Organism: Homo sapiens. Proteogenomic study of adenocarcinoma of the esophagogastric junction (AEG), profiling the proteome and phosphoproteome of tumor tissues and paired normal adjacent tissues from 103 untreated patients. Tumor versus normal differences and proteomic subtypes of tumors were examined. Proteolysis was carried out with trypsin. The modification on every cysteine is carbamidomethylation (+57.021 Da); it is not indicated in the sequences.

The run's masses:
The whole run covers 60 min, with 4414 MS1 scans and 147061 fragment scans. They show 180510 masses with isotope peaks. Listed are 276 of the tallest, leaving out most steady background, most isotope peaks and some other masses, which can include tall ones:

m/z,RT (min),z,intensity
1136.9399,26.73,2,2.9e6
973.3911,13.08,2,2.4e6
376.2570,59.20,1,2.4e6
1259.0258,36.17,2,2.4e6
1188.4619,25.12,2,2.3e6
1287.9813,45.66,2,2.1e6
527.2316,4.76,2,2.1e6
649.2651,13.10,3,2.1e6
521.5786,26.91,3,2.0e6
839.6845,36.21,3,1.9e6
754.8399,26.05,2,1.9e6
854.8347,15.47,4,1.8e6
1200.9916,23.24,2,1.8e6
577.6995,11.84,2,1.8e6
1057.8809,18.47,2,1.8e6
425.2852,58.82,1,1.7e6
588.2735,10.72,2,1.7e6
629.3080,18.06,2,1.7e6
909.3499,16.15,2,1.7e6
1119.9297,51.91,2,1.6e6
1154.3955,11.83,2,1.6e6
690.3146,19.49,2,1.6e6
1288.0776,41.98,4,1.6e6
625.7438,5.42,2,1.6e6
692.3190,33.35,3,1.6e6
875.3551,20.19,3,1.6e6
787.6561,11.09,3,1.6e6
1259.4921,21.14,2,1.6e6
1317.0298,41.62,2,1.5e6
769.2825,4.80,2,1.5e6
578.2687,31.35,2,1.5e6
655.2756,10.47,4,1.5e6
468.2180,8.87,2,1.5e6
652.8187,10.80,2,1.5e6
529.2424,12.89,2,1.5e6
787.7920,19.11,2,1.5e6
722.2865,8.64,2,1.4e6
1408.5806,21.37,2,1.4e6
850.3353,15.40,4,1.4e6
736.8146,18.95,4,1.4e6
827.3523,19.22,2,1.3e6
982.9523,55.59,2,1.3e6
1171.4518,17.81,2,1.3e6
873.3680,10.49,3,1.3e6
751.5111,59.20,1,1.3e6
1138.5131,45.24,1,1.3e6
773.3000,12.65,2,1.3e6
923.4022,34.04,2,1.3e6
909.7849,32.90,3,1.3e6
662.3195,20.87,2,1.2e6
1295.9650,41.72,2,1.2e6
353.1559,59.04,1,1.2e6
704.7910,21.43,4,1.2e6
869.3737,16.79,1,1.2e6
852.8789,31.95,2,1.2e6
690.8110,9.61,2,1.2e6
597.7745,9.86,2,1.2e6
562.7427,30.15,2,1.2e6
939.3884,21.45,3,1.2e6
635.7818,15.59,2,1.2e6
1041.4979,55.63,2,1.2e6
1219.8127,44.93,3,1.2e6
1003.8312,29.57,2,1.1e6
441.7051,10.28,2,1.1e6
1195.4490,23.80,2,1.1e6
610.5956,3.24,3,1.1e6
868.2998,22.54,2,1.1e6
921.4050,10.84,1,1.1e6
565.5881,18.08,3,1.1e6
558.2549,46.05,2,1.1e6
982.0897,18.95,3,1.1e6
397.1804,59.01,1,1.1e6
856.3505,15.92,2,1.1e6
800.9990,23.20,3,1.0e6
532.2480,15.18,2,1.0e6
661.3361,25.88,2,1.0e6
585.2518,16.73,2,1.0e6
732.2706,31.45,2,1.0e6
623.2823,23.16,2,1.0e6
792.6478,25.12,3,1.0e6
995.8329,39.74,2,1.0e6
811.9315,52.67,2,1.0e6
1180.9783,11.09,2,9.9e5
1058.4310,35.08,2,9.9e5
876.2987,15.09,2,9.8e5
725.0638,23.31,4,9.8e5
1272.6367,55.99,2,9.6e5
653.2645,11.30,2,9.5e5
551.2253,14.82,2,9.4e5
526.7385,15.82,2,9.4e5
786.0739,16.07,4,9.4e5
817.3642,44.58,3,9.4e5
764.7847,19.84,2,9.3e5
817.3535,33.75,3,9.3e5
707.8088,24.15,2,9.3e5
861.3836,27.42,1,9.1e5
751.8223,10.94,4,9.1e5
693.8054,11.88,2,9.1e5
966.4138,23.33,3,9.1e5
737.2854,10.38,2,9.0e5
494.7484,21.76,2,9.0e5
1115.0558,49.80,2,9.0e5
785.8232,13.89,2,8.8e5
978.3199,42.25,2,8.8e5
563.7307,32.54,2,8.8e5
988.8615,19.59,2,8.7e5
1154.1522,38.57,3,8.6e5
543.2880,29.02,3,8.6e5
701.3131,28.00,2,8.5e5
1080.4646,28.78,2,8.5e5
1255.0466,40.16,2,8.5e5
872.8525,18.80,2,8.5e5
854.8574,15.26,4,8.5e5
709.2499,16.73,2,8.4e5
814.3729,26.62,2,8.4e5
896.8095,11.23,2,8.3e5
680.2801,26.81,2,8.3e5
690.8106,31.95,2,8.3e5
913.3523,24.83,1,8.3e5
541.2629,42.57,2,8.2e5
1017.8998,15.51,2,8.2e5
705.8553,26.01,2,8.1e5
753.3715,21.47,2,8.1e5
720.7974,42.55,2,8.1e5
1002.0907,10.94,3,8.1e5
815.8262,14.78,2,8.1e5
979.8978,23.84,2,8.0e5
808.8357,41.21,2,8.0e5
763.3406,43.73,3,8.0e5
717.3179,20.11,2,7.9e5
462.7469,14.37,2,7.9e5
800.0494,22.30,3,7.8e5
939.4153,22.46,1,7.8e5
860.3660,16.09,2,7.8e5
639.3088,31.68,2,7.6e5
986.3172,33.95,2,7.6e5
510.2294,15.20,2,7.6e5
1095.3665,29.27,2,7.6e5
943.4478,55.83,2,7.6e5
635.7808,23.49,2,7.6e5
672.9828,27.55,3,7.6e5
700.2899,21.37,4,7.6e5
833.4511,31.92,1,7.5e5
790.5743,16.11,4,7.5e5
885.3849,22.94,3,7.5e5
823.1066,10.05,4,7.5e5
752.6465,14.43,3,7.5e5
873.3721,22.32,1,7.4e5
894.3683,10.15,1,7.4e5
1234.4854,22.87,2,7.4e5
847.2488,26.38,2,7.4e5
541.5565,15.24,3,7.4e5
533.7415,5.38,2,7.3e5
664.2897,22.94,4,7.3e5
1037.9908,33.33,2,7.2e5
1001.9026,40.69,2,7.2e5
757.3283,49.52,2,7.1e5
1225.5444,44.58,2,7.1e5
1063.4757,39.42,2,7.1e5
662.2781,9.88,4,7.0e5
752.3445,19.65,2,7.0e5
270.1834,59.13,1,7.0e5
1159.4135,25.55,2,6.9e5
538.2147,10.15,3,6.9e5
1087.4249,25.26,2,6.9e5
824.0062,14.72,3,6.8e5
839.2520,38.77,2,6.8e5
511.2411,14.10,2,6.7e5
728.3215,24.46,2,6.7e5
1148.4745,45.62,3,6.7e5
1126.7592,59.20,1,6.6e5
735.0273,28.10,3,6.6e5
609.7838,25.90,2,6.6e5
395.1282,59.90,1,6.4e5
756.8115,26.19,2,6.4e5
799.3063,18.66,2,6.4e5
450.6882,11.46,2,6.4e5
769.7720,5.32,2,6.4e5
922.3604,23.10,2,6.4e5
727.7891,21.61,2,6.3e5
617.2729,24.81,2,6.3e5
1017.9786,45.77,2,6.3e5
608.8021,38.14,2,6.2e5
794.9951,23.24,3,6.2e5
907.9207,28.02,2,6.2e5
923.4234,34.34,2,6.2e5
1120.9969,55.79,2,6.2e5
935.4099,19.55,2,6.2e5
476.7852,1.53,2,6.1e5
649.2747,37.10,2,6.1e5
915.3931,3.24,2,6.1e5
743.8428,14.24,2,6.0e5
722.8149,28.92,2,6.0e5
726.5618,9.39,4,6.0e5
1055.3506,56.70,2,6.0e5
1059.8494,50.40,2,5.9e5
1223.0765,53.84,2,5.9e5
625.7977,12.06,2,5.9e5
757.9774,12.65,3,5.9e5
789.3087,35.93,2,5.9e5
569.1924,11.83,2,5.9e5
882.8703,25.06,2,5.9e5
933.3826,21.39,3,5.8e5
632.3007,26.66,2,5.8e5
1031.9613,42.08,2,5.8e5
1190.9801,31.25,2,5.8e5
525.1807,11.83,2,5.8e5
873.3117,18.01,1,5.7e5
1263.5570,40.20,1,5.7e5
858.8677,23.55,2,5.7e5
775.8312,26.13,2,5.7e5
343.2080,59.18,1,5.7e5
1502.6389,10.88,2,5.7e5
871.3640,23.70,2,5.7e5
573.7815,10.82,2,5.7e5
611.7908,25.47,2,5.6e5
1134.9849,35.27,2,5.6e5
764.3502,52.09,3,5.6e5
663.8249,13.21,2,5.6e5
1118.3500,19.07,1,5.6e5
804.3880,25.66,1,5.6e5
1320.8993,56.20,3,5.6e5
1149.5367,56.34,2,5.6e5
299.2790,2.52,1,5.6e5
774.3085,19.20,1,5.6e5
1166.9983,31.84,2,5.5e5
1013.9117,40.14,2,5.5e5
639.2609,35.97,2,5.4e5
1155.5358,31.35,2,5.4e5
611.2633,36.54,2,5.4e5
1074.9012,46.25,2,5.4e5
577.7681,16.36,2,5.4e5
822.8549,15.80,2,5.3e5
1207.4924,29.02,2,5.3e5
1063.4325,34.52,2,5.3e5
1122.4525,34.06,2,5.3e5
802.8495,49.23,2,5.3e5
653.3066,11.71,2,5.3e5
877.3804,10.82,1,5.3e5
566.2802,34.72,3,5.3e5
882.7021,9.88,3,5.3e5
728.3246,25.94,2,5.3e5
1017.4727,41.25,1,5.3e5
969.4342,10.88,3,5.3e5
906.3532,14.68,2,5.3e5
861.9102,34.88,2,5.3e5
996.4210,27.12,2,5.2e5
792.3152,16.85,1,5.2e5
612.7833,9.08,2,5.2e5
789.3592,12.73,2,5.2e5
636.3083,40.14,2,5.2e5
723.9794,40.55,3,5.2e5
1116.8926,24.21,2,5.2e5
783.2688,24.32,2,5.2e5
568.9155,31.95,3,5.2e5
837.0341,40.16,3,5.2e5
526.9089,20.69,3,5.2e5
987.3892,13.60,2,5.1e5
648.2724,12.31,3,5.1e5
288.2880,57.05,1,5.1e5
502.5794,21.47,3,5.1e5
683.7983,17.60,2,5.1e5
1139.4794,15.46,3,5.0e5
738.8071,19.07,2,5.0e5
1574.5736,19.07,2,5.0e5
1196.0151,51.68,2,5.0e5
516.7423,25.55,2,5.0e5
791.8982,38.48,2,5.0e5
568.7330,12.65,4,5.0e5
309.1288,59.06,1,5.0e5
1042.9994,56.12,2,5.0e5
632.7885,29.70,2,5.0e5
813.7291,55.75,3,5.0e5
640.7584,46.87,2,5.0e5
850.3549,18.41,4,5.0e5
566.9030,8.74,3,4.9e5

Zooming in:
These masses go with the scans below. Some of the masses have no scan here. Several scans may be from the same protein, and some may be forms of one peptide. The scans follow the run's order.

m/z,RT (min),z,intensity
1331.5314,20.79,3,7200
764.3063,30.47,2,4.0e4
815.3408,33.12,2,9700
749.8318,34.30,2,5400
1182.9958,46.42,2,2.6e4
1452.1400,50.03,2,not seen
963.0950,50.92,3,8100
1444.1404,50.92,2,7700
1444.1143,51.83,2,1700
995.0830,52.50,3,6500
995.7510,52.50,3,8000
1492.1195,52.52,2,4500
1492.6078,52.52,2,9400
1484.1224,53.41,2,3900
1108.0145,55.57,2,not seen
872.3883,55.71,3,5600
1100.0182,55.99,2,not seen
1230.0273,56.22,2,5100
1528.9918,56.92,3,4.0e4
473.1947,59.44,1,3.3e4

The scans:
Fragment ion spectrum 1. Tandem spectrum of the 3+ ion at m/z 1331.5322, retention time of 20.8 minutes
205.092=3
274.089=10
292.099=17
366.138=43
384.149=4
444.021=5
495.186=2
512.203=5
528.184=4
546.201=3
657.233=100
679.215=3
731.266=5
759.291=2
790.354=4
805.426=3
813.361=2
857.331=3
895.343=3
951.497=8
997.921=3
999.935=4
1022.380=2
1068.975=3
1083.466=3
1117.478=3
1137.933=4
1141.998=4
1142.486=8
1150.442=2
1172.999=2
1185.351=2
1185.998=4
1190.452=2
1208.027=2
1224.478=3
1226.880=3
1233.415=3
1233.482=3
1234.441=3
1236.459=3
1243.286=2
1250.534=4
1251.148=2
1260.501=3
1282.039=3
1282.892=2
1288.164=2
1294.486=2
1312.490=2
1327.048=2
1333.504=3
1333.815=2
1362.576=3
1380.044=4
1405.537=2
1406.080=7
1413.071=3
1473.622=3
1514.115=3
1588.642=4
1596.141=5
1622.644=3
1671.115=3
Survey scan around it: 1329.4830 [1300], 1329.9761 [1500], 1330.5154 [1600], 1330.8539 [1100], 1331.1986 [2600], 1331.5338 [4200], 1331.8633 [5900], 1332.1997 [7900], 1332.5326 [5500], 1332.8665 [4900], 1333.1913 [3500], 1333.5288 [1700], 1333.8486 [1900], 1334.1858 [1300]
Match: no reliable match

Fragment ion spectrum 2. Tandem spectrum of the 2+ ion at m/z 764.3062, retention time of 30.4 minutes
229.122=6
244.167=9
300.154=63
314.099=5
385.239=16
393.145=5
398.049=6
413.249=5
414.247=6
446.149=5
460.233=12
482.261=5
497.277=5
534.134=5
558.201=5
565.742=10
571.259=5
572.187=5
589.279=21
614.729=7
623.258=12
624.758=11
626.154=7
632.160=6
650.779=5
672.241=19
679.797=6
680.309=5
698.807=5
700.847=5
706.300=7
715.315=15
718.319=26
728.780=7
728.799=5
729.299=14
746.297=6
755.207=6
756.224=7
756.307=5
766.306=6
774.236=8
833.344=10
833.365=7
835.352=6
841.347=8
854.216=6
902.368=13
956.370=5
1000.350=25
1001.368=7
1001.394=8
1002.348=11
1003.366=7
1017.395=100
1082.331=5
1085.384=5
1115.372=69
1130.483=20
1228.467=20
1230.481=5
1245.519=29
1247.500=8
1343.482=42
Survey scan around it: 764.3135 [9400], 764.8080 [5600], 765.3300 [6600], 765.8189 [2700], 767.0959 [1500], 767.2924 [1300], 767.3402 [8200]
Match: ALDIDS(ph)DEESEPK - confident
Source protein: Rho guanine nucleotide exchange factor 26 (ARHGEF26, Q96DR7)
Matched peaks:
244.167: y_2 +PK
460.233: y_4 +SE
589.279: y_5 +E
718.319: y_6 +E
833.344: y_7 +D
1000.350: y_8 +S(ph)
1115.372: y_9 +D
558.201: y_9(2+)
1228.467: y_10 +I
614.729: y_10(2+)
1343.482: y_11 +D
672.241: y_11(2+)
728.799: y_12(2+) +L
300.154: b_3 +ALD
902.368: y_8-H3PO4
1017.395: y_9-H3PO4
1130.483: y_10-H3PO4
565.742: y_10-H3PO4(2+)
1245.519: y_11-H3PO4
623.258: y_11-H3PO4(2+)
679.797: y_12-H3PO4(2+)
841.347: b_8-H3PO4
715.315: prec-H3PO4(2+)

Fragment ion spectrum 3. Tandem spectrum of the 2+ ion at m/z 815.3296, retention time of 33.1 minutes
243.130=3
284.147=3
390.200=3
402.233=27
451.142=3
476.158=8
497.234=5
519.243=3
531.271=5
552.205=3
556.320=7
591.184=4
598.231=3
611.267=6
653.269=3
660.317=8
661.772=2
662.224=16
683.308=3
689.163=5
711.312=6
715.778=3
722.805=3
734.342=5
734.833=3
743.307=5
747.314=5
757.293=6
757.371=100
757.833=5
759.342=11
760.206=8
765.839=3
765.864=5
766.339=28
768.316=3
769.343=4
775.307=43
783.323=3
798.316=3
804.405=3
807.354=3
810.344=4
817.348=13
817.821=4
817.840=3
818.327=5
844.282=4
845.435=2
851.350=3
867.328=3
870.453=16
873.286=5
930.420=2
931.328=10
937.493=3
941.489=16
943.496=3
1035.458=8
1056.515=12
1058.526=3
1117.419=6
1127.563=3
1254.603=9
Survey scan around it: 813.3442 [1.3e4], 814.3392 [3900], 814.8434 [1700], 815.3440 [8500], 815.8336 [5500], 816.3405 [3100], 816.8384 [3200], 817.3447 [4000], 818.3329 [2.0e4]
Match: M(ox)MGS(ph)ADALPEEPSAK - leaning; alternatively MM(ox)GS(ph)ADALPEEPSAK - doubtful
Too few site-determining ions to place the modification firmly.
Source protein: Ubiquitin carboxyl-terminal hydrolase 14 (USP14, P54578)
Matched peaks, taking the likeliest candidate:
402.233: y_4
531.271: y_5 +E
660.317: y_6 +E
757.371: y_7 +P
870.453: y_8 +L
941.489: y_9 +A
1056.515: y_10 +D
1127.563: y_11 +A
689.163: b_6
760.206: b_7 +A
873.286: b_8 +L
476.158: b_5-H3PO4
591.184: b_6-H3PO4
662.224: b_7-H3PO4
775.307: b_8-H3PO4
766.339: prec-H3PO4(2+)
783.323: prec-CH4SO(2+)
611.267: int. PEEPSA

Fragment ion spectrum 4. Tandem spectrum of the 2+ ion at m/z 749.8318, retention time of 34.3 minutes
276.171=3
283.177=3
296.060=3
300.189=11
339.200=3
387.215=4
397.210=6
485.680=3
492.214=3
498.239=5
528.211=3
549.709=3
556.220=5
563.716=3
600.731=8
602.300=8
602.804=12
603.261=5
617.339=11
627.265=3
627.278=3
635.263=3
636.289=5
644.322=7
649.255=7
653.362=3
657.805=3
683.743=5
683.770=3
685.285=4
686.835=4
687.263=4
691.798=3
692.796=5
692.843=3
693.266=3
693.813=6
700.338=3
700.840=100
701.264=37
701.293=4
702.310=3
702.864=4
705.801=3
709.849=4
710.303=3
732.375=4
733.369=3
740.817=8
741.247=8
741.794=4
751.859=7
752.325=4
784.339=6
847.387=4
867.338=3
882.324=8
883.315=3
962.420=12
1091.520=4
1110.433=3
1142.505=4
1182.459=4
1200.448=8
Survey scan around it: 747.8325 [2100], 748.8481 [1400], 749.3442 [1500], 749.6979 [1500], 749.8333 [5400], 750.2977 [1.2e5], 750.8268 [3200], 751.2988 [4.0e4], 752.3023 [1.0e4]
Match: GGT(ph)LKDDDWGNIK - fairly confident
Source protein: Ubiquitin carboxyl-terminal hydrolase 14 (USP14, P54578)
Matched peaks:
617.339: y_5
732.375: y_6 +D
847.387: y_7 +D
962.420: y_8 +D
602.300: y_10(2+) +LK
296.060: b_3 +GGT(ph)
882.324: b_8
784.339: b_8-H3PO4
700.840: prec-H3PO4(2+)
740.817: prec-H2O(2+)
602.804: y_10(2+) iso1

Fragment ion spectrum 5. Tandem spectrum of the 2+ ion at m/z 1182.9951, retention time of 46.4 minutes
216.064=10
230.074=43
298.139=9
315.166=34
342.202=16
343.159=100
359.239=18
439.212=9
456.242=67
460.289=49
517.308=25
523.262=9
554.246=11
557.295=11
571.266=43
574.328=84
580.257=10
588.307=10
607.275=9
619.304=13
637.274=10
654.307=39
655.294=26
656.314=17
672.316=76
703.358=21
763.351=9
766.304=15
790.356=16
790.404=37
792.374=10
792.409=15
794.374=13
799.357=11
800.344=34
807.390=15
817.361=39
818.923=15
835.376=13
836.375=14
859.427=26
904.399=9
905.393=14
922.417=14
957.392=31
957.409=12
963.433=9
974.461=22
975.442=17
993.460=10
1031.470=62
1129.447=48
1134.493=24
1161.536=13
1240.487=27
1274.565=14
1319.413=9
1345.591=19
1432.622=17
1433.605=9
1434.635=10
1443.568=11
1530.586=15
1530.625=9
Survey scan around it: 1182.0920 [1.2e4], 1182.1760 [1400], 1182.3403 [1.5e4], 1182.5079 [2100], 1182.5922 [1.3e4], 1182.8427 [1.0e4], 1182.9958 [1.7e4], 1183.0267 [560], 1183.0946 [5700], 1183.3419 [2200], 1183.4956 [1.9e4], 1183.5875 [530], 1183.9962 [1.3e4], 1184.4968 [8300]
Match: DNLLDTYSADQGDS(ph)SEGGTLAR - fairly confident
Source protein: Sulfhydryl oxidase 2 (QSOX2, Q6ZRP7)
Matched peaks:
359.239: y_3 +LAR
460.289: y_4 +T
517.308: y_5 +G
574.328: y_6 +G
790.404: y_8 +SE
957.409: y_9 +S(ph)
1129.447: y_11 +GD
1443.568: y_14 +ADQ
1530.625: y_15 +S
230.074: b_2 +DN
343.159: b_3 +L
456.242: b_4 +L
571.266: b_5 +D
672.316: b_6 +T
835.376: b_7 +Y
922.417: b_8 +S
993.460: b_9 +A
557.295: y_6-NH3
859.427: y_9-H3PO4
974.461: y_10-H3PO4
1031.470: y_11-H3PO4
1240.487: y_12-NH3
1274.565: y_13-H3PO4
1345.591: y_14-H3PO4
1432.622: y_15-H3PO4
439.212: b_4-NH3
554.246: b_5-NH3
654.307: b_6-H2O
655.294: b_6-NH3
817.361: b_7-H2O
904.399: b_8-H2O
905.393: b_8-NH3
975.442: b_9-H2O
315.166: a_3
807.390: a_7
342.202: int. LLD
836.375: b_7 iso1

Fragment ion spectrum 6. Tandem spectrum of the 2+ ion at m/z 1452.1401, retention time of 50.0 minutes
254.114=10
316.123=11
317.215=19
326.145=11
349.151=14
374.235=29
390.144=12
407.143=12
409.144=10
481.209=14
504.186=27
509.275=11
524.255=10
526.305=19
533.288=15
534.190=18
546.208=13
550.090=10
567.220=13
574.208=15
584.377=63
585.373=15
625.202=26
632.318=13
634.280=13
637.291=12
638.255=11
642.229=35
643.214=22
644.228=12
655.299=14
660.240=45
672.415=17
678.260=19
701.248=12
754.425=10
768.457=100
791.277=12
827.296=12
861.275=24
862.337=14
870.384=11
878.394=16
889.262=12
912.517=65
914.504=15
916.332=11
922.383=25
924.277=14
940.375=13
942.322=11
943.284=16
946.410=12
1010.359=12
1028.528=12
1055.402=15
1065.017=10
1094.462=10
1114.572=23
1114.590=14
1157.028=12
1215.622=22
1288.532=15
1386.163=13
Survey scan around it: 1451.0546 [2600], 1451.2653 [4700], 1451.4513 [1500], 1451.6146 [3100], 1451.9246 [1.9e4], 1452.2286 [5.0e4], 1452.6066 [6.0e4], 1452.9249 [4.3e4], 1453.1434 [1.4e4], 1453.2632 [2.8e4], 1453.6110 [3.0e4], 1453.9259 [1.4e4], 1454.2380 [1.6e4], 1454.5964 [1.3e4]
Match: M(ox)QNNSSPSIS(ph)PNTSFTSDGSPSPLGGIK - tentative; alternatively M(ox)QNNSSPSISPNTS(ph)FTSDGSPSPLGGIK - doubtful; alternatively M(ox)QNNSSPSISPNT(ph)SFTSDGSPSPLGGIK - doubtful
Too few site-determining ions to place the modification firmly.
Source protein: 5'-3' exoribonuclease 2 (XRN2, Q9H0D6)
Matched peaks, taking the likeliest candidate:
317.215: y_3 +GIK
374.235: y_4 +G
584.377: y_6 +PL
768.457: y_8 +PS
912.517: y_10 +GS
1114.572: y_12 +SD
1215.622: y_13 +T
1157.028: y_23(2+)
390.144: b_3 +M(ox)QN
504.186: b_4 +N
678.260: b_6 +SS
862.337: b_8 +PS
326.145: b_3-CH4SO
660.240: b_6-H2O
316.123: int. NNS
509.275: int. PSPLGG

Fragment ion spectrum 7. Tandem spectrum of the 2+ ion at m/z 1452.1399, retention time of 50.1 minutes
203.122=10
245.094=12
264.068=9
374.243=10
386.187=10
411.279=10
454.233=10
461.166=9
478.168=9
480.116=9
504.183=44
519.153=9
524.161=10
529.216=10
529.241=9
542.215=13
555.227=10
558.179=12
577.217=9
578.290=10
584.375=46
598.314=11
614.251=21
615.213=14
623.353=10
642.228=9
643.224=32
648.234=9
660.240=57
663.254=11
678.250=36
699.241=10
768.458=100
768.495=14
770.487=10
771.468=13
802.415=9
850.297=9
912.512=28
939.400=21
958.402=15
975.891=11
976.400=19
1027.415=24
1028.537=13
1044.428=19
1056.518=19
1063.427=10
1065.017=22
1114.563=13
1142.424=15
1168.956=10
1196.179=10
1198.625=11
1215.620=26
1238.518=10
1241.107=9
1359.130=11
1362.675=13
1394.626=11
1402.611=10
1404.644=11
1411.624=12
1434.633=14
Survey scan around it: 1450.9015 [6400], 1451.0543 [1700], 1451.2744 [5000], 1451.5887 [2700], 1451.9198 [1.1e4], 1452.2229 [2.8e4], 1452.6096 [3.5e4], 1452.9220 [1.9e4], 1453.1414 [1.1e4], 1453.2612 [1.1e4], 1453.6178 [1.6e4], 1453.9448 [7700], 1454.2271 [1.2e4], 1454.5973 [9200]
Match: M(ox)QNNSSPSIS(ph)PNTSFTSDGSPSPLGGIK - tentative; alternatively M(ox)QNNSSPSISPNTS(ph)FTSDGSPSPLGGIK - doubtful; alternatively M(ox)QNNSSPS(ph)ISPNTSFTSDGSPSPLGGIK - doubtful; alternatively M(ox)QNNSSPSISPNT(ph)SFTSDGSPSPLGGIK - doubtful
Too few site-determining ions to place the modification firmly.
Source protein: 5'-3' exoribonuclease 2 (XRN2, Q9H0D6)
Matched peaks, taking the likeliest candidate:
374.243: y_4
584.375: y_6 +PL
768.458: y_8 +PS
912.512: y_10 +GS
1114.563: y_12 +SD
1215.620: y_13 +T
1362.675: y_14 +F
504.183: b_4
678.250: b_6 +SS
1142.424: b_10
614.251: b_6-CH4SO
660.240: b_6-H2O
958.402: b_9-NH3
1044.428: b_10-H3PO4

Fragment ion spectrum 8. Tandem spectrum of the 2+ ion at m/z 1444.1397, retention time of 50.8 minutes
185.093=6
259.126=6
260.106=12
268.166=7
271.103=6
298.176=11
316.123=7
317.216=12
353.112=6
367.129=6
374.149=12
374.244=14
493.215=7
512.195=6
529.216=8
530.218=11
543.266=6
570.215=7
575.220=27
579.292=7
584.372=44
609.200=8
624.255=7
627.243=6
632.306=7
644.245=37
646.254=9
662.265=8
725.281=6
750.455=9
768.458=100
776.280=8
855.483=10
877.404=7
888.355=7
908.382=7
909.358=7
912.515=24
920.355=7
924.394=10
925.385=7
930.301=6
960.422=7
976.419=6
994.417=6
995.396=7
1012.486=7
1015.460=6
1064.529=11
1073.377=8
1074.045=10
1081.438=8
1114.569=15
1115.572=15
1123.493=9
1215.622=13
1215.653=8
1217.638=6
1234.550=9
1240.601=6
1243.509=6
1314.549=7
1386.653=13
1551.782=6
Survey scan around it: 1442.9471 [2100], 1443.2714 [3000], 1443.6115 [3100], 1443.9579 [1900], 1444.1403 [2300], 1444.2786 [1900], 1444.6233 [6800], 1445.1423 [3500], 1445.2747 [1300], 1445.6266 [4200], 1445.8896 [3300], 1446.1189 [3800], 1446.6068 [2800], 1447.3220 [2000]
Match: MQNNSSPSIS(ph)PNTSFTSDGSPSPLGGIK - tentative; alternatively MQNNSSPSISPNTS(ph)FTSDGSPSPLGGIK - doubtful; alternatively MQNNSSPSISPNT(ph)SFTSDGSPSPLGGIK - doubtful; alternatively MQNNSSPS(ph)ISPNTSFTSDGSPSPLGGIK - doubtful
Too few site-determining ions to place the modification firmly.
Source protein: 5'-3' exoribonuclease 2 (XRN2, Q9H0D6)
Matched peaks, taking the likeliest candidate:
317.216: y_3 +GIK
374.244: y_4 +G
584.372: y_6 +PL
768.458: y_8 +PS
855.483: y_9 +S
912.515: y_10 +G
1114.569: y_12 +SD
1215.622: y_13 +T
260.106: b_2 +MQ
374.149: b_3 +N
575.220: b_5 +NS
662.265: b_6 +S
750.455: y_8-H2O
1012.486: y_20-H2O(2+)
1064.529: y_22-H3PO4(2+)
644.245: b_6-H2O
185.093: int. SP
268.166: int. PLG
298.176: int. PSI
316.123: int. NNS
1115.572: y_12 iso1

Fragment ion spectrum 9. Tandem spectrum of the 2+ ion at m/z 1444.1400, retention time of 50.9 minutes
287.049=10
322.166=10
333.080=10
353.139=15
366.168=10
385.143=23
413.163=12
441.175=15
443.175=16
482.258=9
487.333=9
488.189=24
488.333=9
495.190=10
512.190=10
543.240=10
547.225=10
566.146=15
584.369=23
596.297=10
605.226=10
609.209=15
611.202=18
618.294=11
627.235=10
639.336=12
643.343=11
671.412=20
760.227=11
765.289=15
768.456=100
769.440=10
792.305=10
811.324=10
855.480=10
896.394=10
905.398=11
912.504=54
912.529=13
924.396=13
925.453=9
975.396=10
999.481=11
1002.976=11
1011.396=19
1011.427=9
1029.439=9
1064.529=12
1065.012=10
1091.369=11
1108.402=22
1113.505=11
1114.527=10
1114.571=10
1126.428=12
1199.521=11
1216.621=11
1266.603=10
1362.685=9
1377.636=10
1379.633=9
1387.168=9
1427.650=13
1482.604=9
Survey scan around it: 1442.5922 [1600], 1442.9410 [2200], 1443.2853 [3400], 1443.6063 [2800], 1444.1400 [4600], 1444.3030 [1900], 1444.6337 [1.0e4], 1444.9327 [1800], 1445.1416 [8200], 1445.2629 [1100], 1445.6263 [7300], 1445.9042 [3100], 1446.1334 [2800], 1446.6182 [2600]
Match: MQNNSSPSIS(ph)PNTSFTSDGSPSPLGGIK - tentative; alternatively MQNNSSPS(ph)ISPNTSFTSDGSPSPLGGIK - doubtful; alternatively MQNNSSPSISPNTS(ph)FTSDGSPSPLGGIK - doubtful
Too few site-determining ions to place the modification firmly.
Source protein: 5'-3' exoribonuclease 2 (XRN2, Q9H0D6), if the peptide is right
Matched peaks, taking the likeliest candidate:
487.333: y_5
584.369: y_6 +P
671.412: y_7 +S
768.456: y_8 +P
855.480: y_9 +S
912.504: y_10 +G
1114.571: y_12 +SD
1362.685: y_14 +FT
1065.012: y_21(2+)
1113.505: y_22(2+) +P
488.189: b_4
1126.428: b_10
1064.529: y_22-H3PO4(2+)
1108.402: b_10-H2O
1427.650: b_14-H3PO4

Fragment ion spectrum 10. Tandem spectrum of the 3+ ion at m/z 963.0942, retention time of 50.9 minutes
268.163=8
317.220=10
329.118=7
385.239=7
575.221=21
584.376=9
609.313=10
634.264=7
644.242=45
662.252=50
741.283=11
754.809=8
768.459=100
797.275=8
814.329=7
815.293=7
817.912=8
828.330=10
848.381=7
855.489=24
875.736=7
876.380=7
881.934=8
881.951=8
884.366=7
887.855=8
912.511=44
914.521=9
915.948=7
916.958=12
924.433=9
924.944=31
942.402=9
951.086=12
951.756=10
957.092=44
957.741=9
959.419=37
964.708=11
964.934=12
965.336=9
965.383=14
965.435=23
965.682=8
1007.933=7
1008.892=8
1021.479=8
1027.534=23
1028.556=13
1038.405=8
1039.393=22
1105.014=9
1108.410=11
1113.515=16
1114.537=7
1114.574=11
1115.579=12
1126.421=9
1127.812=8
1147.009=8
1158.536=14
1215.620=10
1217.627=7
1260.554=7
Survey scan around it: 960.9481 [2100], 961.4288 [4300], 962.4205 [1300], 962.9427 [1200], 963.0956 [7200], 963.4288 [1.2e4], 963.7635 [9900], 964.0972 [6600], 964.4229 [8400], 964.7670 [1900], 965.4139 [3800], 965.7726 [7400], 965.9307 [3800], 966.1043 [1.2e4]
Match: MQNNSSPSIS(ph)PNTSFTSDGSPSPLGGIK - leaning; alternatively MQNNSSPSISPNTS(ph)FTSDGSPSPLGGIK - doubtful
Too few site-determining ions to place the modification firmly.
Source protein: 5'-3' exoribonuclease 2 (XRN2, Q9H0D6)
Matched peaks, taking the likeliest candidate:
317.220: y_3 +GIK
584.376: y_6 +PLG
768.459: y_8 +PS
855.489: y_9 +S
912.511: y_10 +G
1027.534: y_11 +D
1114.574: y_12 +S
1215.620: y_13 +T
964.934: y_19(2+)
1021.479: y_20(2+) +I
1113.515: y_22(2+) +PS
575.221: b_5
662.252: b_6 +S
959.419: b_9 +PSI
1126.421: b_10 +S(ph)
915.948: y_19-H3PO4(2+)
1105.014: y_22-NH3(2+)
644.242: b_6-H2O
828.330: b_8-H2O
942.402: b_9-NH3
1108.410: b_10-H2O
634.264: a_6
957.092: prec-H2O(3+)
268.163: int. PLG
965.435: y_19(2+) iso1
1115.579: y_12 iso1

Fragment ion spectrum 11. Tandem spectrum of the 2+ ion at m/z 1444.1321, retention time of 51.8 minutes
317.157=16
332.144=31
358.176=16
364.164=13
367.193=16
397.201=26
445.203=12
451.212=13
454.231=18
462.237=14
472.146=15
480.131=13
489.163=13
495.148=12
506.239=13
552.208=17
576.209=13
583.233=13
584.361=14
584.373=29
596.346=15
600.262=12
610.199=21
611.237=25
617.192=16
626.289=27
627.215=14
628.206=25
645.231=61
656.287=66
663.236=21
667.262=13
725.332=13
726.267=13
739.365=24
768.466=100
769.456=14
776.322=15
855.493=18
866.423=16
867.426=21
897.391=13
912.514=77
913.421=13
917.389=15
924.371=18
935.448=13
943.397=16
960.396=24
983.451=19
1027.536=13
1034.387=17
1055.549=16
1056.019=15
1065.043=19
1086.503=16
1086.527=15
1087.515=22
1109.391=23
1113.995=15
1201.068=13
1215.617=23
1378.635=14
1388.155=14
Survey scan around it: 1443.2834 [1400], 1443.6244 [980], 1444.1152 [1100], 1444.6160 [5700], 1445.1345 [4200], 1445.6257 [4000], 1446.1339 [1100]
Match: MQNNSSPSIS(ph)PNTSFTSDGSPSPLGGIK - tentative; alternatively MQNNSSPSISPNTS(ph)FTSDGSPSPLGGIK - doubtful; alternatively MQNNSS(ph)PSISPNTSFTSDGSPSPLGGIK - doubtful; alternatively MQNNSSPSISPNT(ph)SFTSDGSPSPLGGIK - doubtful
Too few site-determining ions to place the modification firmly.
Source protein: 5'-3' exoribonuclease 2 (XRN2, Q9H0D6), if the peptide is right
Matched peaks, taking the likeliest candidate:
584.373: y_6
768.466: y_8 +PS
855.493: y_9 +S
912.514: y_10 +G
1027.536: y_11 +D
1215.617: y_13 +TS
1378.635: y_27(2+)
645.231: b_6-NH3
1109.391: b_10-NH3

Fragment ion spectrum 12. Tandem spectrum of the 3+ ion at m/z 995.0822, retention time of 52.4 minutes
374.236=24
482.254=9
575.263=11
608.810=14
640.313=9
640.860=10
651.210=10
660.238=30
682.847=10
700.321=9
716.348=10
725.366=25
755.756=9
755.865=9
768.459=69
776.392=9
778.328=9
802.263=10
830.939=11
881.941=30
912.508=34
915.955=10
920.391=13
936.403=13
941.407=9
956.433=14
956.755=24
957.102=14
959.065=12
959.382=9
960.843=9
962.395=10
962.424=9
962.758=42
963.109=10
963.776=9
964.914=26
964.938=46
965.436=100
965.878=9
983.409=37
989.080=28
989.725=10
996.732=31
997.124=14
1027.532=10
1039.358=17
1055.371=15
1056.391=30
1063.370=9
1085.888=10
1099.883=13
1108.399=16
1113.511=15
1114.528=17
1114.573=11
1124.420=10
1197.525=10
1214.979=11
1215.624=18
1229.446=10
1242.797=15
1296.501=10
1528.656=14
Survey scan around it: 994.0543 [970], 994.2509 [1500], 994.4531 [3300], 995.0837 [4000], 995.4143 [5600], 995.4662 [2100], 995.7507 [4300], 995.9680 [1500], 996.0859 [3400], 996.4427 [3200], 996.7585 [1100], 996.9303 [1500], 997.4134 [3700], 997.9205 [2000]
Match: M(ox)QNNSS(ph)PSIS(ph)PNTSFTSDGSPSPLGGIK - doubtful; alternatively M(ox)QNNSS(ph)PSISPNTS(ph)FTSDGSPSPLGGIK - doubtful; alternatively M(ox)QNNSS(ph)PSISPNT(ph)SFTSDGSPSPLGGIK - doubtful; alternatively M(ox)QNNS(ph)SPSIS(ph)PNTSFTSDGSPSPLGGIK - doubtful
Too few site-determining ions to place the modification firmly.
Source protein: 5'-3' exoribonuclease 2 (XRN2, Q9H0D6), if the peptide is right
Matched peaks, taking the likeliest candidate:
374.236: y_4
768.459: y_8
912.508: y_10 +GS
1027.532: y_11 +D
1114.573: y_12 +S
1215.624: y_13 +T
725.366: y_15(2+) +SF
964.938: y_19(2+)
1113.511: y_22(2+) +PSI
1055.371: b_9
716.348: y_15-H2O(2+)
915.955: y_19-H3PO4(2+)
956.433: y_19-NH3(2+)
660.238: b_6-H3PO4
1124.420: b_10-H3PO4
962.424: prec-H3PO4(3+)
989.080: prec-H2O(3+)
965.436: y_19(2+) iso1

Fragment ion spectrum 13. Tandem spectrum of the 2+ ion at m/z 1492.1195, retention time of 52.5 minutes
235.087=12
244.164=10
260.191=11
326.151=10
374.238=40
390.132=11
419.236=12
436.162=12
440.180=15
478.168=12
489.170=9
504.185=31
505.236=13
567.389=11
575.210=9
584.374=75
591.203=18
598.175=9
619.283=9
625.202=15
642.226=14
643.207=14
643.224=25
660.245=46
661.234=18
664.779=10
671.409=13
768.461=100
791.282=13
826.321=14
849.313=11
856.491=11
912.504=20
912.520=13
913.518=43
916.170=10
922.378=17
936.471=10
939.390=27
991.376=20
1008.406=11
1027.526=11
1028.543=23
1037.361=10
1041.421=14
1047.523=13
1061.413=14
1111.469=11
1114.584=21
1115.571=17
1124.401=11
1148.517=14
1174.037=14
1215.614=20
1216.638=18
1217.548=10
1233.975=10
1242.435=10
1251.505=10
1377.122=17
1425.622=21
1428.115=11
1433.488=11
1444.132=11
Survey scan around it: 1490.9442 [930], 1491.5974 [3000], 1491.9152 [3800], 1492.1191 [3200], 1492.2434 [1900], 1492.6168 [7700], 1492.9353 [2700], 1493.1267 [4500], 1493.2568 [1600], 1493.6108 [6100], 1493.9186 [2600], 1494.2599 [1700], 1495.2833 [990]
Match: M(ox)QNNSS(ph)PSIS(ph)PNTSFTSDGSPSPLGGIK - doubtful; alternatively M(ox)QNNSS(ph)PSISPNTS(ph)FTSDGSPSPLGGIK - doubtful; alternatively M(ox)QNNS(ph)SPSIS(ph)PNTSFTSDGSPSPLGGIK - doubtful; alternatively M(ox)QNNSS(ph)PSISPNT(ph)SFTSDGSPSPLGGIK - doubtful
Too few site-determining ions to place the modification firmly.
Source protein: 5'-3' exoribonuclease 2 (XRN2, Q9H0D6), if the peptide is right
Matched peaks, taking the likeliest candidate:
374.238: y_4
584.374: y_6 +PL
671.409: y_7 +S
768.461: y_8 +P
912.520: y_10 +GS
1027.526: y_11 +D
1114.584: y_12 +S
1215.614: y_13 +T
504.185: b_4
1433.488: b_12
660.245: b_6-H3PO4
1037.361: b_9-H2O
1124.401: b_10-H3PO4

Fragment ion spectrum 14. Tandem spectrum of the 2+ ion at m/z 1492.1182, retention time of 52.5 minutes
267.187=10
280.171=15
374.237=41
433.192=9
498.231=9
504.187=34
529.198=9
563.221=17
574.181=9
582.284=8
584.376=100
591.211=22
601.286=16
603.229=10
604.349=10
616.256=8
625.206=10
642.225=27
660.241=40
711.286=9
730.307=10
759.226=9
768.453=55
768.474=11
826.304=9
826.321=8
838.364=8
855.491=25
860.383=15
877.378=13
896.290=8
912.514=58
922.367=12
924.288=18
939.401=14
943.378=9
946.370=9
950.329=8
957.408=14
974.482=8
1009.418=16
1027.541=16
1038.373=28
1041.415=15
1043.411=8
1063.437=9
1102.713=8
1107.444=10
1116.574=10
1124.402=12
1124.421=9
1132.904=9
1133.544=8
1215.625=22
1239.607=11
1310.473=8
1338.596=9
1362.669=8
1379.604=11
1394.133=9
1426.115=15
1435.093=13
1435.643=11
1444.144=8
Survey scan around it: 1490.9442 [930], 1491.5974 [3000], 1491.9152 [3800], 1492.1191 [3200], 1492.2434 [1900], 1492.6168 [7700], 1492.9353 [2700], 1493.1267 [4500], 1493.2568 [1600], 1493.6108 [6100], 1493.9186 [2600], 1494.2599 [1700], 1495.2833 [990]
Match: M(ox)QNNSS(ph)PSIS(ph)PNTSFTSDGSPSPLGGIK - tentative; alternatively M(ox)QNNSS(ph)PSISPNTS(ph)FTSDGSPSPLGGIK - doubtful; alternatively M(ox)QNNSS(ph)PSISPNT(ph)SFTSDGSPSPLGGIK - doubtful
Too few site-determining ions to place the modification firmly.
Source protein: 5'-3' exoribonuclease 2 (XRN2, Q9H0D6), if the peptide is right
Matched peaks, taking the likeliest candidate:
374.237: y_4
584.376: y_6 +PL
768.453: y_8 +PS
855.491: y_9 +S
912.514: y_10 +G
1027.541: y_11 +D
1215.625: y_13 +TS
1362.669: y_14 +F
504.187: b_4
591.211: b_5 +S
574.181: b_5-NH3
660.241: b_6-H3PO4
924.288: b_8-H2O
957.408: b_9-H3PO4
1038.373: b_9-NH3
1124.402: b_10-H3PO4
563.221: a_5

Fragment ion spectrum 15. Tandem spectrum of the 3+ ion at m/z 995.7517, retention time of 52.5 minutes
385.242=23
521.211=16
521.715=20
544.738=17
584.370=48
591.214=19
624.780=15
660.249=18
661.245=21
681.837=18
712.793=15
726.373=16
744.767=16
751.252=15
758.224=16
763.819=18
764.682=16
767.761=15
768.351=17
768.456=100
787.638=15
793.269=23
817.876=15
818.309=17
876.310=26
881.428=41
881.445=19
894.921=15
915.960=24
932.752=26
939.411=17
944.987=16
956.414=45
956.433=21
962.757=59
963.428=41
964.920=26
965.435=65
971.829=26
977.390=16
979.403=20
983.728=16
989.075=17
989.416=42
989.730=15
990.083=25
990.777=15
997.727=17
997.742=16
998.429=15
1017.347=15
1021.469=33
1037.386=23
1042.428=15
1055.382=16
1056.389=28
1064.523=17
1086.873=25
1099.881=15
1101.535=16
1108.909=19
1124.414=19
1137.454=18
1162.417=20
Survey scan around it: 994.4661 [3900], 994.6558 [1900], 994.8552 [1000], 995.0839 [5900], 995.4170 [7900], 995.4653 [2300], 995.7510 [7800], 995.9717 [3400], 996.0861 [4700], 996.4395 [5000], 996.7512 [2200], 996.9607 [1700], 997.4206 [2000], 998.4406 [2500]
Match: M(ox)QNNSS(ph)PSIS(ph)PNTSFTSDGSPSPLGGIK with an M+2 precursor - tentative; alternatively M(ox)QNNSS(ph)PSISPNTSFTSDGS(ph)PSPLGGIK with an M+2 precursor - doubtful
Too few site-determining ions to place the modification firmly.
Source protein: 5'-3' exoribonuclease 2 (XRN2, Q9H0D6), if the peptide is right
Matched peaks, taking the likeliest candidate:
584.370: y_6
768.456: y_8 +PS
681.837: y_14(2+)
881.428: y_18(2+)
964.920: y_19(2+) +S(ph)
1021.469: y_20(2+) +I
591.214: b_5
1055.382: b_9
956.414: y_19-NH3(2+)
1064.523: y_22-H3PO4(2+)
1124.414: b_10-H3PO4
989.075: prec-H2O(3+)
989.416: prec-NH3(3+)
1056.389: b_9 iso1

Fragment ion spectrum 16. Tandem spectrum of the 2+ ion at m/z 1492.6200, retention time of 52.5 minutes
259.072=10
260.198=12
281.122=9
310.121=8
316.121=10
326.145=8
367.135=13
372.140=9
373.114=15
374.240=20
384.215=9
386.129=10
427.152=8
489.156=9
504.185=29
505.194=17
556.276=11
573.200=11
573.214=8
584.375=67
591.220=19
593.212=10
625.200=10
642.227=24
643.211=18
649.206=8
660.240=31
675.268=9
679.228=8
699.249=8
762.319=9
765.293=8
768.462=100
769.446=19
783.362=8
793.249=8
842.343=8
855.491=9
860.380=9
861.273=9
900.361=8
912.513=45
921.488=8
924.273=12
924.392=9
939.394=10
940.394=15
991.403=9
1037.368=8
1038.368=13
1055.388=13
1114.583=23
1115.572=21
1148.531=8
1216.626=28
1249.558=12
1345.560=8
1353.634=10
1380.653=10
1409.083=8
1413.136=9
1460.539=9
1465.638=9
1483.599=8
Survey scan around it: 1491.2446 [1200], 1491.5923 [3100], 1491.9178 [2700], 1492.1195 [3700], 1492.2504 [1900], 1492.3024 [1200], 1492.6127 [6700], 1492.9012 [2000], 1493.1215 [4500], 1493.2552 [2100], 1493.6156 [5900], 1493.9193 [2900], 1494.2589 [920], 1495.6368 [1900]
Match: M(ox)QNNSS(ph)PSISPNTS(ph)FTSDGSPSPLGGIK with an M+1 precursor - doubtful; alternatively M(ox)QNNSS(ph)PSISPNTSFT(ph)SDGSPSPLGGIK with an M+1 precursor - doubtful; alternatively M(ox)QNNSS(ph)PSIS(ph)PNTSFTSDGSPSPLGGIK with an M+1 precursor - doubtful; alternatively M(ox)QNNSS(ph)PSISPNT(ph)SFTSDGSPSPLGGIK with an M+1 precursor - doubtful
Too few site-determining ions to place the modification firmly.
Source protein: 5'-3' exoribonuclease 2 (XRN2, Q9H0D6), if the peptide is right
Matched peaks, taking the likeliest candidate:
260.198: y_2 +IK
374.240: y_4 +GG
584.375: y_6 +PL
768.462: y_8 +PS
855.491: y_9 +S
912.513: y_10 +G
1114.583: y_12 +SD
504.185: b_4
591.220: b_5 +S
1055.388: b_9
1345.560: y_26-H2O(2+)
259.072: b_2-NH3
326.145: b_3-CH4SO
372.140: b_3-H2O
373.114: b_3-NH3
573.214: b_5-H2O
660.240: b_6-H3PO4
1037.368: b_9-H2O
1038.368: b_9-NH3
1483.599: prec-NH3(2+)

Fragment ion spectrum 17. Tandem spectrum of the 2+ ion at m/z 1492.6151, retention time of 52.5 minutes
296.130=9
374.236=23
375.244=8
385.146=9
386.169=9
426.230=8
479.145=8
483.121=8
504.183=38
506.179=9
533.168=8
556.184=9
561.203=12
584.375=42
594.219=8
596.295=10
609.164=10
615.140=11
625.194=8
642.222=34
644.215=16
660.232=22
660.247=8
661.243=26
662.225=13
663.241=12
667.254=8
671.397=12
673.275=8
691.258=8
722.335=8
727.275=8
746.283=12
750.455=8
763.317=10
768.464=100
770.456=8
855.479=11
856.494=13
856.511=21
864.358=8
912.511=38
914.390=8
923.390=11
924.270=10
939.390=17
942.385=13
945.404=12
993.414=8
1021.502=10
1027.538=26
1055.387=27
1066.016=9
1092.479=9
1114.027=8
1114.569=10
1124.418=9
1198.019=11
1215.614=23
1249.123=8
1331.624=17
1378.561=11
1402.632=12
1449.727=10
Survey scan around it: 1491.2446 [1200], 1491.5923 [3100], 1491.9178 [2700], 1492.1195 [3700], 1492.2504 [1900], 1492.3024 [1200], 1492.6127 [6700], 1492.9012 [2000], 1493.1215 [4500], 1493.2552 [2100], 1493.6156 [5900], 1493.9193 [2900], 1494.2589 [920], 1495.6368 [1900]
Match: M(ox)QNNSS(ph)PSIS(ph)PNTSFTSDGSPSPLGGIK with an M+1 precursor - tentative; alternatively M(ox)QNNS(ph)SPSIS(ph)PNTSFTSDGSPSPLGGIK with an M+1 precursor - doubtful; alternatively M(ox)QNNSS(ph)PSISPNT(ph)SFTSDGSPSPLGGIK with an M+1 precursor - doubtful; alternatively M(ox)QNNSSPS(ph)IS(ph)PNTSFTSDGSPSPLGGIK with an M+1 precursor - doubtful
Too few site-determining ions to place the modification firmly.
Source protein: 5'-3' exoribonuclease 2 (XRN2, Q9H0D6), if the peptide is right
Matched peaks, taking the likeliest candidate:
374.236: y_4
584.375: y_6 +PL
671.397: y_7 +S
768.464: y_8 +P
855.479: y_9 +S
912.511: y_10 +G
1027.538: y_11 +D
1114.569: y_12 +S
1215.614: y_13 +T
1449.727: y_15 +SF
504.183: b_4
1055.387: b_9
750.455: y_8-H2O
660.247: b_6-H3PO4
1124.418: b_10-H3PO4
483.121: int. NNSS(ph)

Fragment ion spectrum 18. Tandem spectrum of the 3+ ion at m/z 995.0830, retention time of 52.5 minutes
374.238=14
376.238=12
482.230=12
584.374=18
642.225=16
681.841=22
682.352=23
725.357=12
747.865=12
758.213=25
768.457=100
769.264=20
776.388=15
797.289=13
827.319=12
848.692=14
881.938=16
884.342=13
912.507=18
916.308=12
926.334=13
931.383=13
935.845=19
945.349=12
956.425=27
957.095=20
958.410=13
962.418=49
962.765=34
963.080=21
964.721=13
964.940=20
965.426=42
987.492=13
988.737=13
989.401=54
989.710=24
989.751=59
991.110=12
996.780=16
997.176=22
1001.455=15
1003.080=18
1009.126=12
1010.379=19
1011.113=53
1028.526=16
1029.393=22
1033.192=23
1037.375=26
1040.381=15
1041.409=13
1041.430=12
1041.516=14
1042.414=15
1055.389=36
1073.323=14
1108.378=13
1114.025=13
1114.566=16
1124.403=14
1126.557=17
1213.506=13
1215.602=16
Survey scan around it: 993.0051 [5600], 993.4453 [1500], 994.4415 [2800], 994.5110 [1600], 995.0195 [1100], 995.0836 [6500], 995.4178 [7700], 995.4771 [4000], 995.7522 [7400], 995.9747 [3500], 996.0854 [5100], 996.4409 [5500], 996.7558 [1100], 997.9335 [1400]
Match: M(ox)QNNSS(ph)PSISPNTS(ph)FTSDGSPSPLGGIK - doubtful; alternatively M(ox)QNNSS(ph)PSIS(ph)PNTSFTSDGSPSPLGGIK - doubtful; alternatively M(ox)QNNSS(ph)PSISPNT(ph)SFTSDGSPSPLGGIK - doubtful; alternatively M(ox)QNNS(ph)SPSISPNTS(ph)FTSDGSPSPLGGIK - doubtful
Too few site-determining ions to place the modification firmly.
Source protein: 5'-3' exoribonuclease 2 (XRN2, Q9H0D6), if the peptide is right
Matched peaks, taking the likeliest candidate:
374.238: y_4
584.374: y_6 +PL
768.457: y_8 +PS
912.507: y_10 +GS
1114.566: y_12 +SD
1215.602: y_13 +T
681.841: y_14(2+) +F
964.940: y_19(2+)
758.213: b_6
1055.389: b_9 +PSI
956.425: y_19-NH3(2+)
1037.375: b_9-H2O
1124.403: b_10-H2O
962.418: prec-H3PO4(3+)
989.401: prec-NH3(3+)

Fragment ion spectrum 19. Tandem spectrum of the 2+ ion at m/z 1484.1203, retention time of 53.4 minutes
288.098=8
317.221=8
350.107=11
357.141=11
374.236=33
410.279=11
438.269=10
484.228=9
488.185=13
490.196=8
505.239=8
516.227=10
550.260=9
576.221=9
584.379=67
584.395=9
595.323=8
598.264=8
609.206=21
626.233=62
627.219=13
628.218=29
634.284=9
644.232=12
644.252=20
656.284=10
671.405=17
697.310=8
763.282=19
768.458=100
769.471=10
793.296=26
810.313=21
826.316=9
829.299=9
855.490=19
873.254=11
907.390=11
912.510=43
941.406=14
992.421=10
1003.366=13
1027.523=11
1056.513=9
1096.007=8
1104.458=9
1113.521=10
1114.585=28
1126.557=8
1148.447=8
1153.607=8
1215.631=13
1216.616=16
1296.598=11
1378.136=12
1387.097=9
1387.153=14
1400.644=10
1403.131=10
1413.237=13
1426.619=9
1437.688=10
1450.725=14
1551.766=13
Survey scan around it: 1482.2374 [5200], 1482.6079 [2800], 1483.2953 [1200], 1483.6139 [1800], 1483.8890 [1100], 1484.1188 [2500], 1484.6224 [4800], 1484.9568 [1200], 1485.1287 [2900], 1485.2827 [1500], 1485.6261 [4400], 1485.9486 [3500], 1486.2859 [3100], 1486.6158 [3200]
Match: MQNNSS(ph)PSIS(ph)PNTSFTSDGSPSPLGGIK - doubtful; alternatively MQNNSS(ph)PSISPNTS(ph)FTSDGSPSPLGGIK - doubtful; alternatively MQNNSS(ph)PSISPNT(ph)SFTSDGSPSPLGGIK - doubtful; alternatively MQNNS(ph)SPSIS(ph)PNTSFTSDGSPSPLGGIK - doubtful
Too few site-determining ions to place the modification firmly.
Source protein: 5'-3' exoribonuclease 2 (XRN2, Q9H0D6), if the peptide is right
Matched peaks, taking the likeliest candidate:
317.221: y_3 +GIK
374.236: y_4 +G
584.379: y_6 +PL
671.405: y_7 +S
768.458: y_8 +P
855.490: y_9 +S
912.510: y_10 +G
1027.523: y_11 +D
1114.585: y_12 +S
1215.631: y_13 +T
1113.521: y_22(2+)
488.185: b_4
644.252: b_6-H3PO4
941.406: b_9-H3PO4
357.141: int. DGSP
438.269: int. PLGGI

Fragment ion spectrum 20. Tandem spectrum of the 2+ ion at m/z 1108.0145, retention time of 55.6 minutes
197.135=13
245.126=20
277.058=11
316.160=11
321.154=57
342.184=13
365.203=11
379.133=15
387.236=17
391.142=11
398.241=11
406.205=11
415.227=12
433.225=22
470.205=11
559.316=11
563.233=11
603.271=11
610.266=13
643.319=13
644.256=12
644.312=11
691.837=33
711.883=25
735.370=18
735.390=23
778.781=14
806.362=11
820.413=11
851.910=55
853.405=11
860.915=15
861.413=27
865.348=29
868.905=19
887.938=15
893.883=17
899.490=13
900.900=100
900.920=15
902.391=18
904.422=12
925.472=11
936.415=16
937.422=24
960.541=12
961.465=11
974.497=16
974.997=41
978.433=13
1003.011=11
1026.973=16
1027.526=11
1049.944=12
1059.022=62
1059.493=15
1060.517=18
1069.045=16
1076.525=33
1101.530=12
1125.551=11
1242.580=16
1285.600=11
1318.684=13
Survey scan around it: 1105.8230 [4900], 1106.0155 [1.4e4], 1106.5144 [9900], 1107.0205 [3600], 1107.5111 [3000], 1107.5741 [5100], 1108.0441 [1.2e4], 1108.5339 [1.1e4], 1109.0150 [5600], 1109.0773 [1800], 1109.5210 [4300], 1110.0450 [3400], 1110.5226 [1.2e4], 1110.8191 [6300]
Match: VPFAPGPS(ph)PPPLLGNM(ox)DQER - fairly confident
Source protein: GRB10-interacting GYF protein 1 (GIGYF1, O75420)
Matched peaks:
865.348: y_7
978.433: y_8 +L
1285.600: y_11 +PPL
643.319: y_11(2+)
691.837: y_12(2+) +P
900.900: y_16(2+)
936.415: y_17(2+) +A
415.227: b_4
851.910: y_16-H3PO4(2+)
868.905: y_16-CH4SO(2+)
904.422: y_17-CH4SO(2+)
735.390: b_8-H3PO4
387.236: a_4
1059.022: prec-H3PO4(2+)
398.241: int. LLGN

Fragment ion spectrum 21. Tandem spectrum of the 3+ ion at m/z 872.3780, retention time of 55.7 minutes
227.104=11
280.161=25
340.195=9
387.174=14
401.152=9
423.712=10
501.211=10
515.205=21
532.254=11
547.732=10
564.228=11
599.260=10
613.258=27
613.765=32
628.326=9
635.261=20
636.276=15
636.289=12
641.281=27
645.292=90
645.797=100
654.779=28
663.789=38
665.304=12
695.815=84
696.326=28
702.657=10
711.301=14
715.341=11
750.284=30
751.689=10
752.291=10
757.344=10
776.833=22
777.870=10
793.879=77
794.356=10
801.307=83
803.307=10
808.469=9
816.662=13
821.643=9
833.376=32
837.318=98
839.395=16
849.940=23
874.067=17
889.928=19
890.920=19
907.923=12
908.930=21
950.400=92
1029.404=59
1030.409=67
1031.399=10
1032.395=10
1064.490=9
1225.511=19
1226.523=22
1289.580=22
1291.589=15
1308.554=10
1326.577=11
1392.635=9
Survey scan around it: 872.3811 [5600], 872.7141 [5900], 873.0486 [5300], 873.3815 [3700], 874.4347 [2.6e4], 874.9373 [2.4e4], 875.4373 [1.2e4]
Match: RGS(ph)LFCPMPVTPEILSDSEEDR - fairly confident
Source protein: Mitochondrial sodium/calcium exchanger protein (SLC8B1, Q6J4K2)
Matched peaks:
635.261: y_5
750.284: y_6 +D
837.318: y_7 +S
950.400: y_8 +L
532.254: y_9(2+) +I
1289.580: y_11 +PE
645.292: y_11(2+)
695.815: y_12(2+) +T
793.879: y_14(2+) +PV
907.923: y_16(2+) +PM
641.281: b_5
801.307: b_6 +C
401.152: b_6(2+)
1029.404: b_8 +PM
515.205: b_8(2+)
1225.511: b_10 +PV
613.258: b_10(2+)
1326.577: b_11 +T
663.789: b_11(2+)
776.833: b_13(2+) +PE
833.376: b_14(2+) +I
889.928: b_15(2+) +L
636.289: y_11-H2O(2+)
1308.554: b_11-H2O
654.779: b_11-H2O(2+)
227.104: int. PE
613.765: b_10(2+) iso1
645.797: y_11(2+) iso1
1030.409: b_8 iso1
1226.523: b_10 iso1

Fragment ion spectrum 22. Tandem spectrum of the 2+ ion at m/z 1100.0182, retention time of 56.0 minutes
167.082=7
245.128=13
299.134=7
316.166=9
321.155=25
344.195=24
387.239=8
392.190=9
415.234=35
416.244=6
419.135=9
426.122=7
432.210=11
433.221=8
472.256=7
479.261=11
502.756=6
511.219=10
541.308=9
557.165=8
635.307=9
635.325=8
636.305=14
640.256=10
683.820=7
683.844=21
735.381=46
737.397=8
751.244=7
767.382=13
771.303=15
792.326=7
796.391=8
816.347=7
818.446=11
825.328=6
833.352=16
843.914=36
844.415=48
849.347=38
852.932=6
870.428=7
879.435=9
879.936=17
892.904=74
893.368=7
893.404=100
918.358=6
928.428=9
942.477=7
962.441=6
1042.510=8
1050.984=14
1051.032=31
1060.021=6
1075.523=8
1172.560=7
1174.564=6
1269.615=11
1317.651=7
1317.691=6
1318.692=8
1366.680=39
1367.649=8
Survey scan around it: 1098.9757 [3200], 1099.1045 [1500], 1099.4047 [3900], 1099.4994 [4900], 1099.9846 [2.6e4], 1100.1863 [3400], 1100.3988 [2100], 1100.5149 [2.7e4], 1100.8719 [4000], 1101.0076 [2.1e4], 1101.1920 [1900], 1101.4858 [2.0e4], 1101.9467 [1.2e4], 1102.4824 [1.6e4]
Against scan 20, the neutral mass is about 15.99 Da lighter. The peaks in common include scan 20's b_4. Shifted by that mass, divided by the ion's charge: that scan's y_7 to 849.347, y_8 to 962.441, y_11 to 1269.615, y_11(2+) to 635.325, y_12(2+) to 683.844.
Match: VPFAPGPS(ph)PPPLLGNMDQER - fairly confident
Source protein: GRB10-interacting GYF protein 1 (GIGYF1, O75420)
Matched peaks:
792.326: y_6
849.347: y_7 +G
962.441: y_8 +L
1075.523: y_9 +L
1172.560: y_10 +P
1269.615: y_11 +P
635.325: y_11(2+)
1366.680: y_12 +P
683.844: y_12(2+)
892.904: y_16(2+)
928.428: y_17(2+) +A
344.195: b_3 +VPF
415.234: b_4 +A
833.352: b_8
843.914: y_16-H3PO4(2+)
879.435: y_17-H3PO4(2+)
735.381: b_8-H3PO4
387.239: a_4
1051.032: prec-H3PO4(2+)
245.128: int. PF
316.166: int. PFA
419.135: int. PGPS(ph)
844.415: y_16-H3PO4(2+) iso1
879.936: y_17-H3PO4(2+) iso1
893.404: y_16(2+) iso1

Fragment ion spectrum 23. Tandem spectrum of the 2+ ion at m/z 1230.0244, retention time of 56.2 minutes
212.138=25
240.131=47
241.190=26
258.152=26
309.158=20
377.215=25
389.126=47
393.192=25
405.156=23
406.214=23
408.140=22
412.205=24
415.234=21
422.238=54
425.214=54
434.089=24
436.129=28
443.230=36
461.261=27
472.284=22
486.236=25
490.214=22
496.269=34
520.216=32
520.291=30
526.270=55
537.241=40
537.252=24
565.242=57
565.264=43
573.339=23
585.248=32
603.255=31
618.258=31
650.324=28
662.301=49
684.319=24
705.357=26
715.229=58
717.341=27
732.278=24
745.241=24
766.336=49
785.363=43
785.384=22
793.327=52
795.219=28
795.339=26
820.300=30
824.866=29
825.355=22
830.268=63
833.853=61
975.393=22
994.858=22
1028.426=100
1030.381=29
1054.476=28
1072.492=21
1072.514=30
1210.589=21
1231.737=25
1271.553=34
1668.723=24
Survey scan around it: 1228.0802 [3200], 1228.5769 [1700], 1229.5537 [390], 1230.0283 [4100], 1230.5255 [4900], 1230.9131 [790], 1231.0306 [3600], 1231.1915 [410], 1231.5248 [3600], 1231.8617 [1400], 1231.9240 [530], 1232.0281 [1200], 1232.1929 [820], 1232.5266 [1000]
Match: GSLFCPMPVTPEILSDS(ph)EEDR - fairly confident; alternatively GSLFCPMPVTPEILS(ph)DSEEDR - doubtful
Too few site-determining ions to place the modification firmly.
Source protein: Mitochondrial sodium/calcium exchanger protein (SLC8B1, Q6J4K2)
Matched peaks, taking the likeliest candidate:
715.229: y_5
830.268: y_6 +D
1030.381: y_8 +LS
833.853: y_14(2+)
565.242: b_5
662.301: b_6 +P
793.327: b_7 +M
732.278: y_6-H3PO4
1271.553: y_11-H3PO4
824.866: y_14-H2O(2+)
825.355: y_14-NH3(2+)
240.131: b_3-H2O
1072.492: b_10-H2O
537.252: a_5
405.156: int. FCP
526.270: int. PMPVT

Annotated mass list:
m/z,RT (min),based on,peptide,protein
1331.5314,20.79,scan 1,unknown,-
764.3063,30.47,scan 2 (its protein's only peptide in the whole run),ALDIDS(ph)DEESEPK,ARHGEF26 (rests on one peptide)
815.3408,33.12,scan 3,M(ox)MGS(ph)ADALPEEPSAK (site uncertain),USP14
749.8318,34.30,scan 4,GGT(ph)LKDDDWGNIK,USP14
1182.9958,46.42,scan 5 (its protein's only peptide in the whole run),DNLLDTYSADQGDS(ph)SEGGTLAR,QSOX2 (rests on one peptide)
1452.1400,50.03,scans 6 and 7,M(ox)QNNSSPSIS(ph)PNTSFTSDGSPSPLGGIK (site uncertain),XRN2
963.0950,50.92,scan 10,MQNNSSPSIS(ph)PNTSFTSDGSPSPLGGIK (site uncertain),XRN2
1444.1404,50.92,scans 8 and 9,MQNNSSPSIS(ph)PNTSFTSDGSPSPLGGIK (only a guess),"XRN2, if the peptide is right"
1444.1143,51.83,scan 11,MQNNSSPSIS(ph)PNTSFTSDGSPSPLGGIK (only a guess),"XRN2, if the peptide is right"
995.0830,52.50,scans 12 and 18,M(ox)QNNSS(ph)PSIS(ph)PNTSFTSDGSPSPLGGIK (only a guess),"XRN2, if the peptide is right"
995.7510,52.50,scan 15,M(ox)QNNSS(ph)PSIS(ph)PNTSFTSDGSPSPLGGIK with an M+2 precursor (uncertain),"XRN2, if the peptide is right"
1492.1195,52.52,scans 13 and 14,M(ox)QNNSS(ph)PSIS(ph)PNTSFTSDGSPSPLGGIK (only a guess),"XRN2, if the peptide is right"
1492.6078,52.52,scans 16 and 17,M(ox)QNNSS(ph)PSIS(ph)PNTSFTSDGSPSPLGGIK with an M+1 precursor (uncertain),"XRN2, if the peptide is right"
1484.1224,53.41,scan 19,MQNNSS(ph)PSIS(ph)PNTSFTSDGSPSPLGGIK (only a guess),"XRN2, if the peptide is right"
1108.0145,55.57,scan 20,VPFAPGPS(ph)PPPLLGNM(ox)DQER,GIGYF1
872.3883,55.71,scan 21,RGS(ph)LFCPMPVTPEILSDSEEDR,SLC8B1
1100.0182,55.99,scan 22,VPFAPGPS(ph)PPPLLGNMDQER,GIGYF1
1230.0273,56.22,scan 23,GSLFCPMPVTPEILSDS(ph)EEDR (site uncertain),SLC8B1
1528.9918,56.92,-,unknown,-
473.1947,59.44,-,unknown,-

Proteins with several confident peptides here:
- Scans 3 and 4: 2 peptides of Ubiquitin carboxyl-terminal hydrolase 14 (USP14, P54578). These scans cover residues 50-62 and 71-85 of its 494 residues.
- Scans 21 and 23: 2 peptides of Mitochondrial sodium/calcium exchanger protein (SLC8B1, Q6J4K2). These scans cover residues 256-277 of its 584 residues.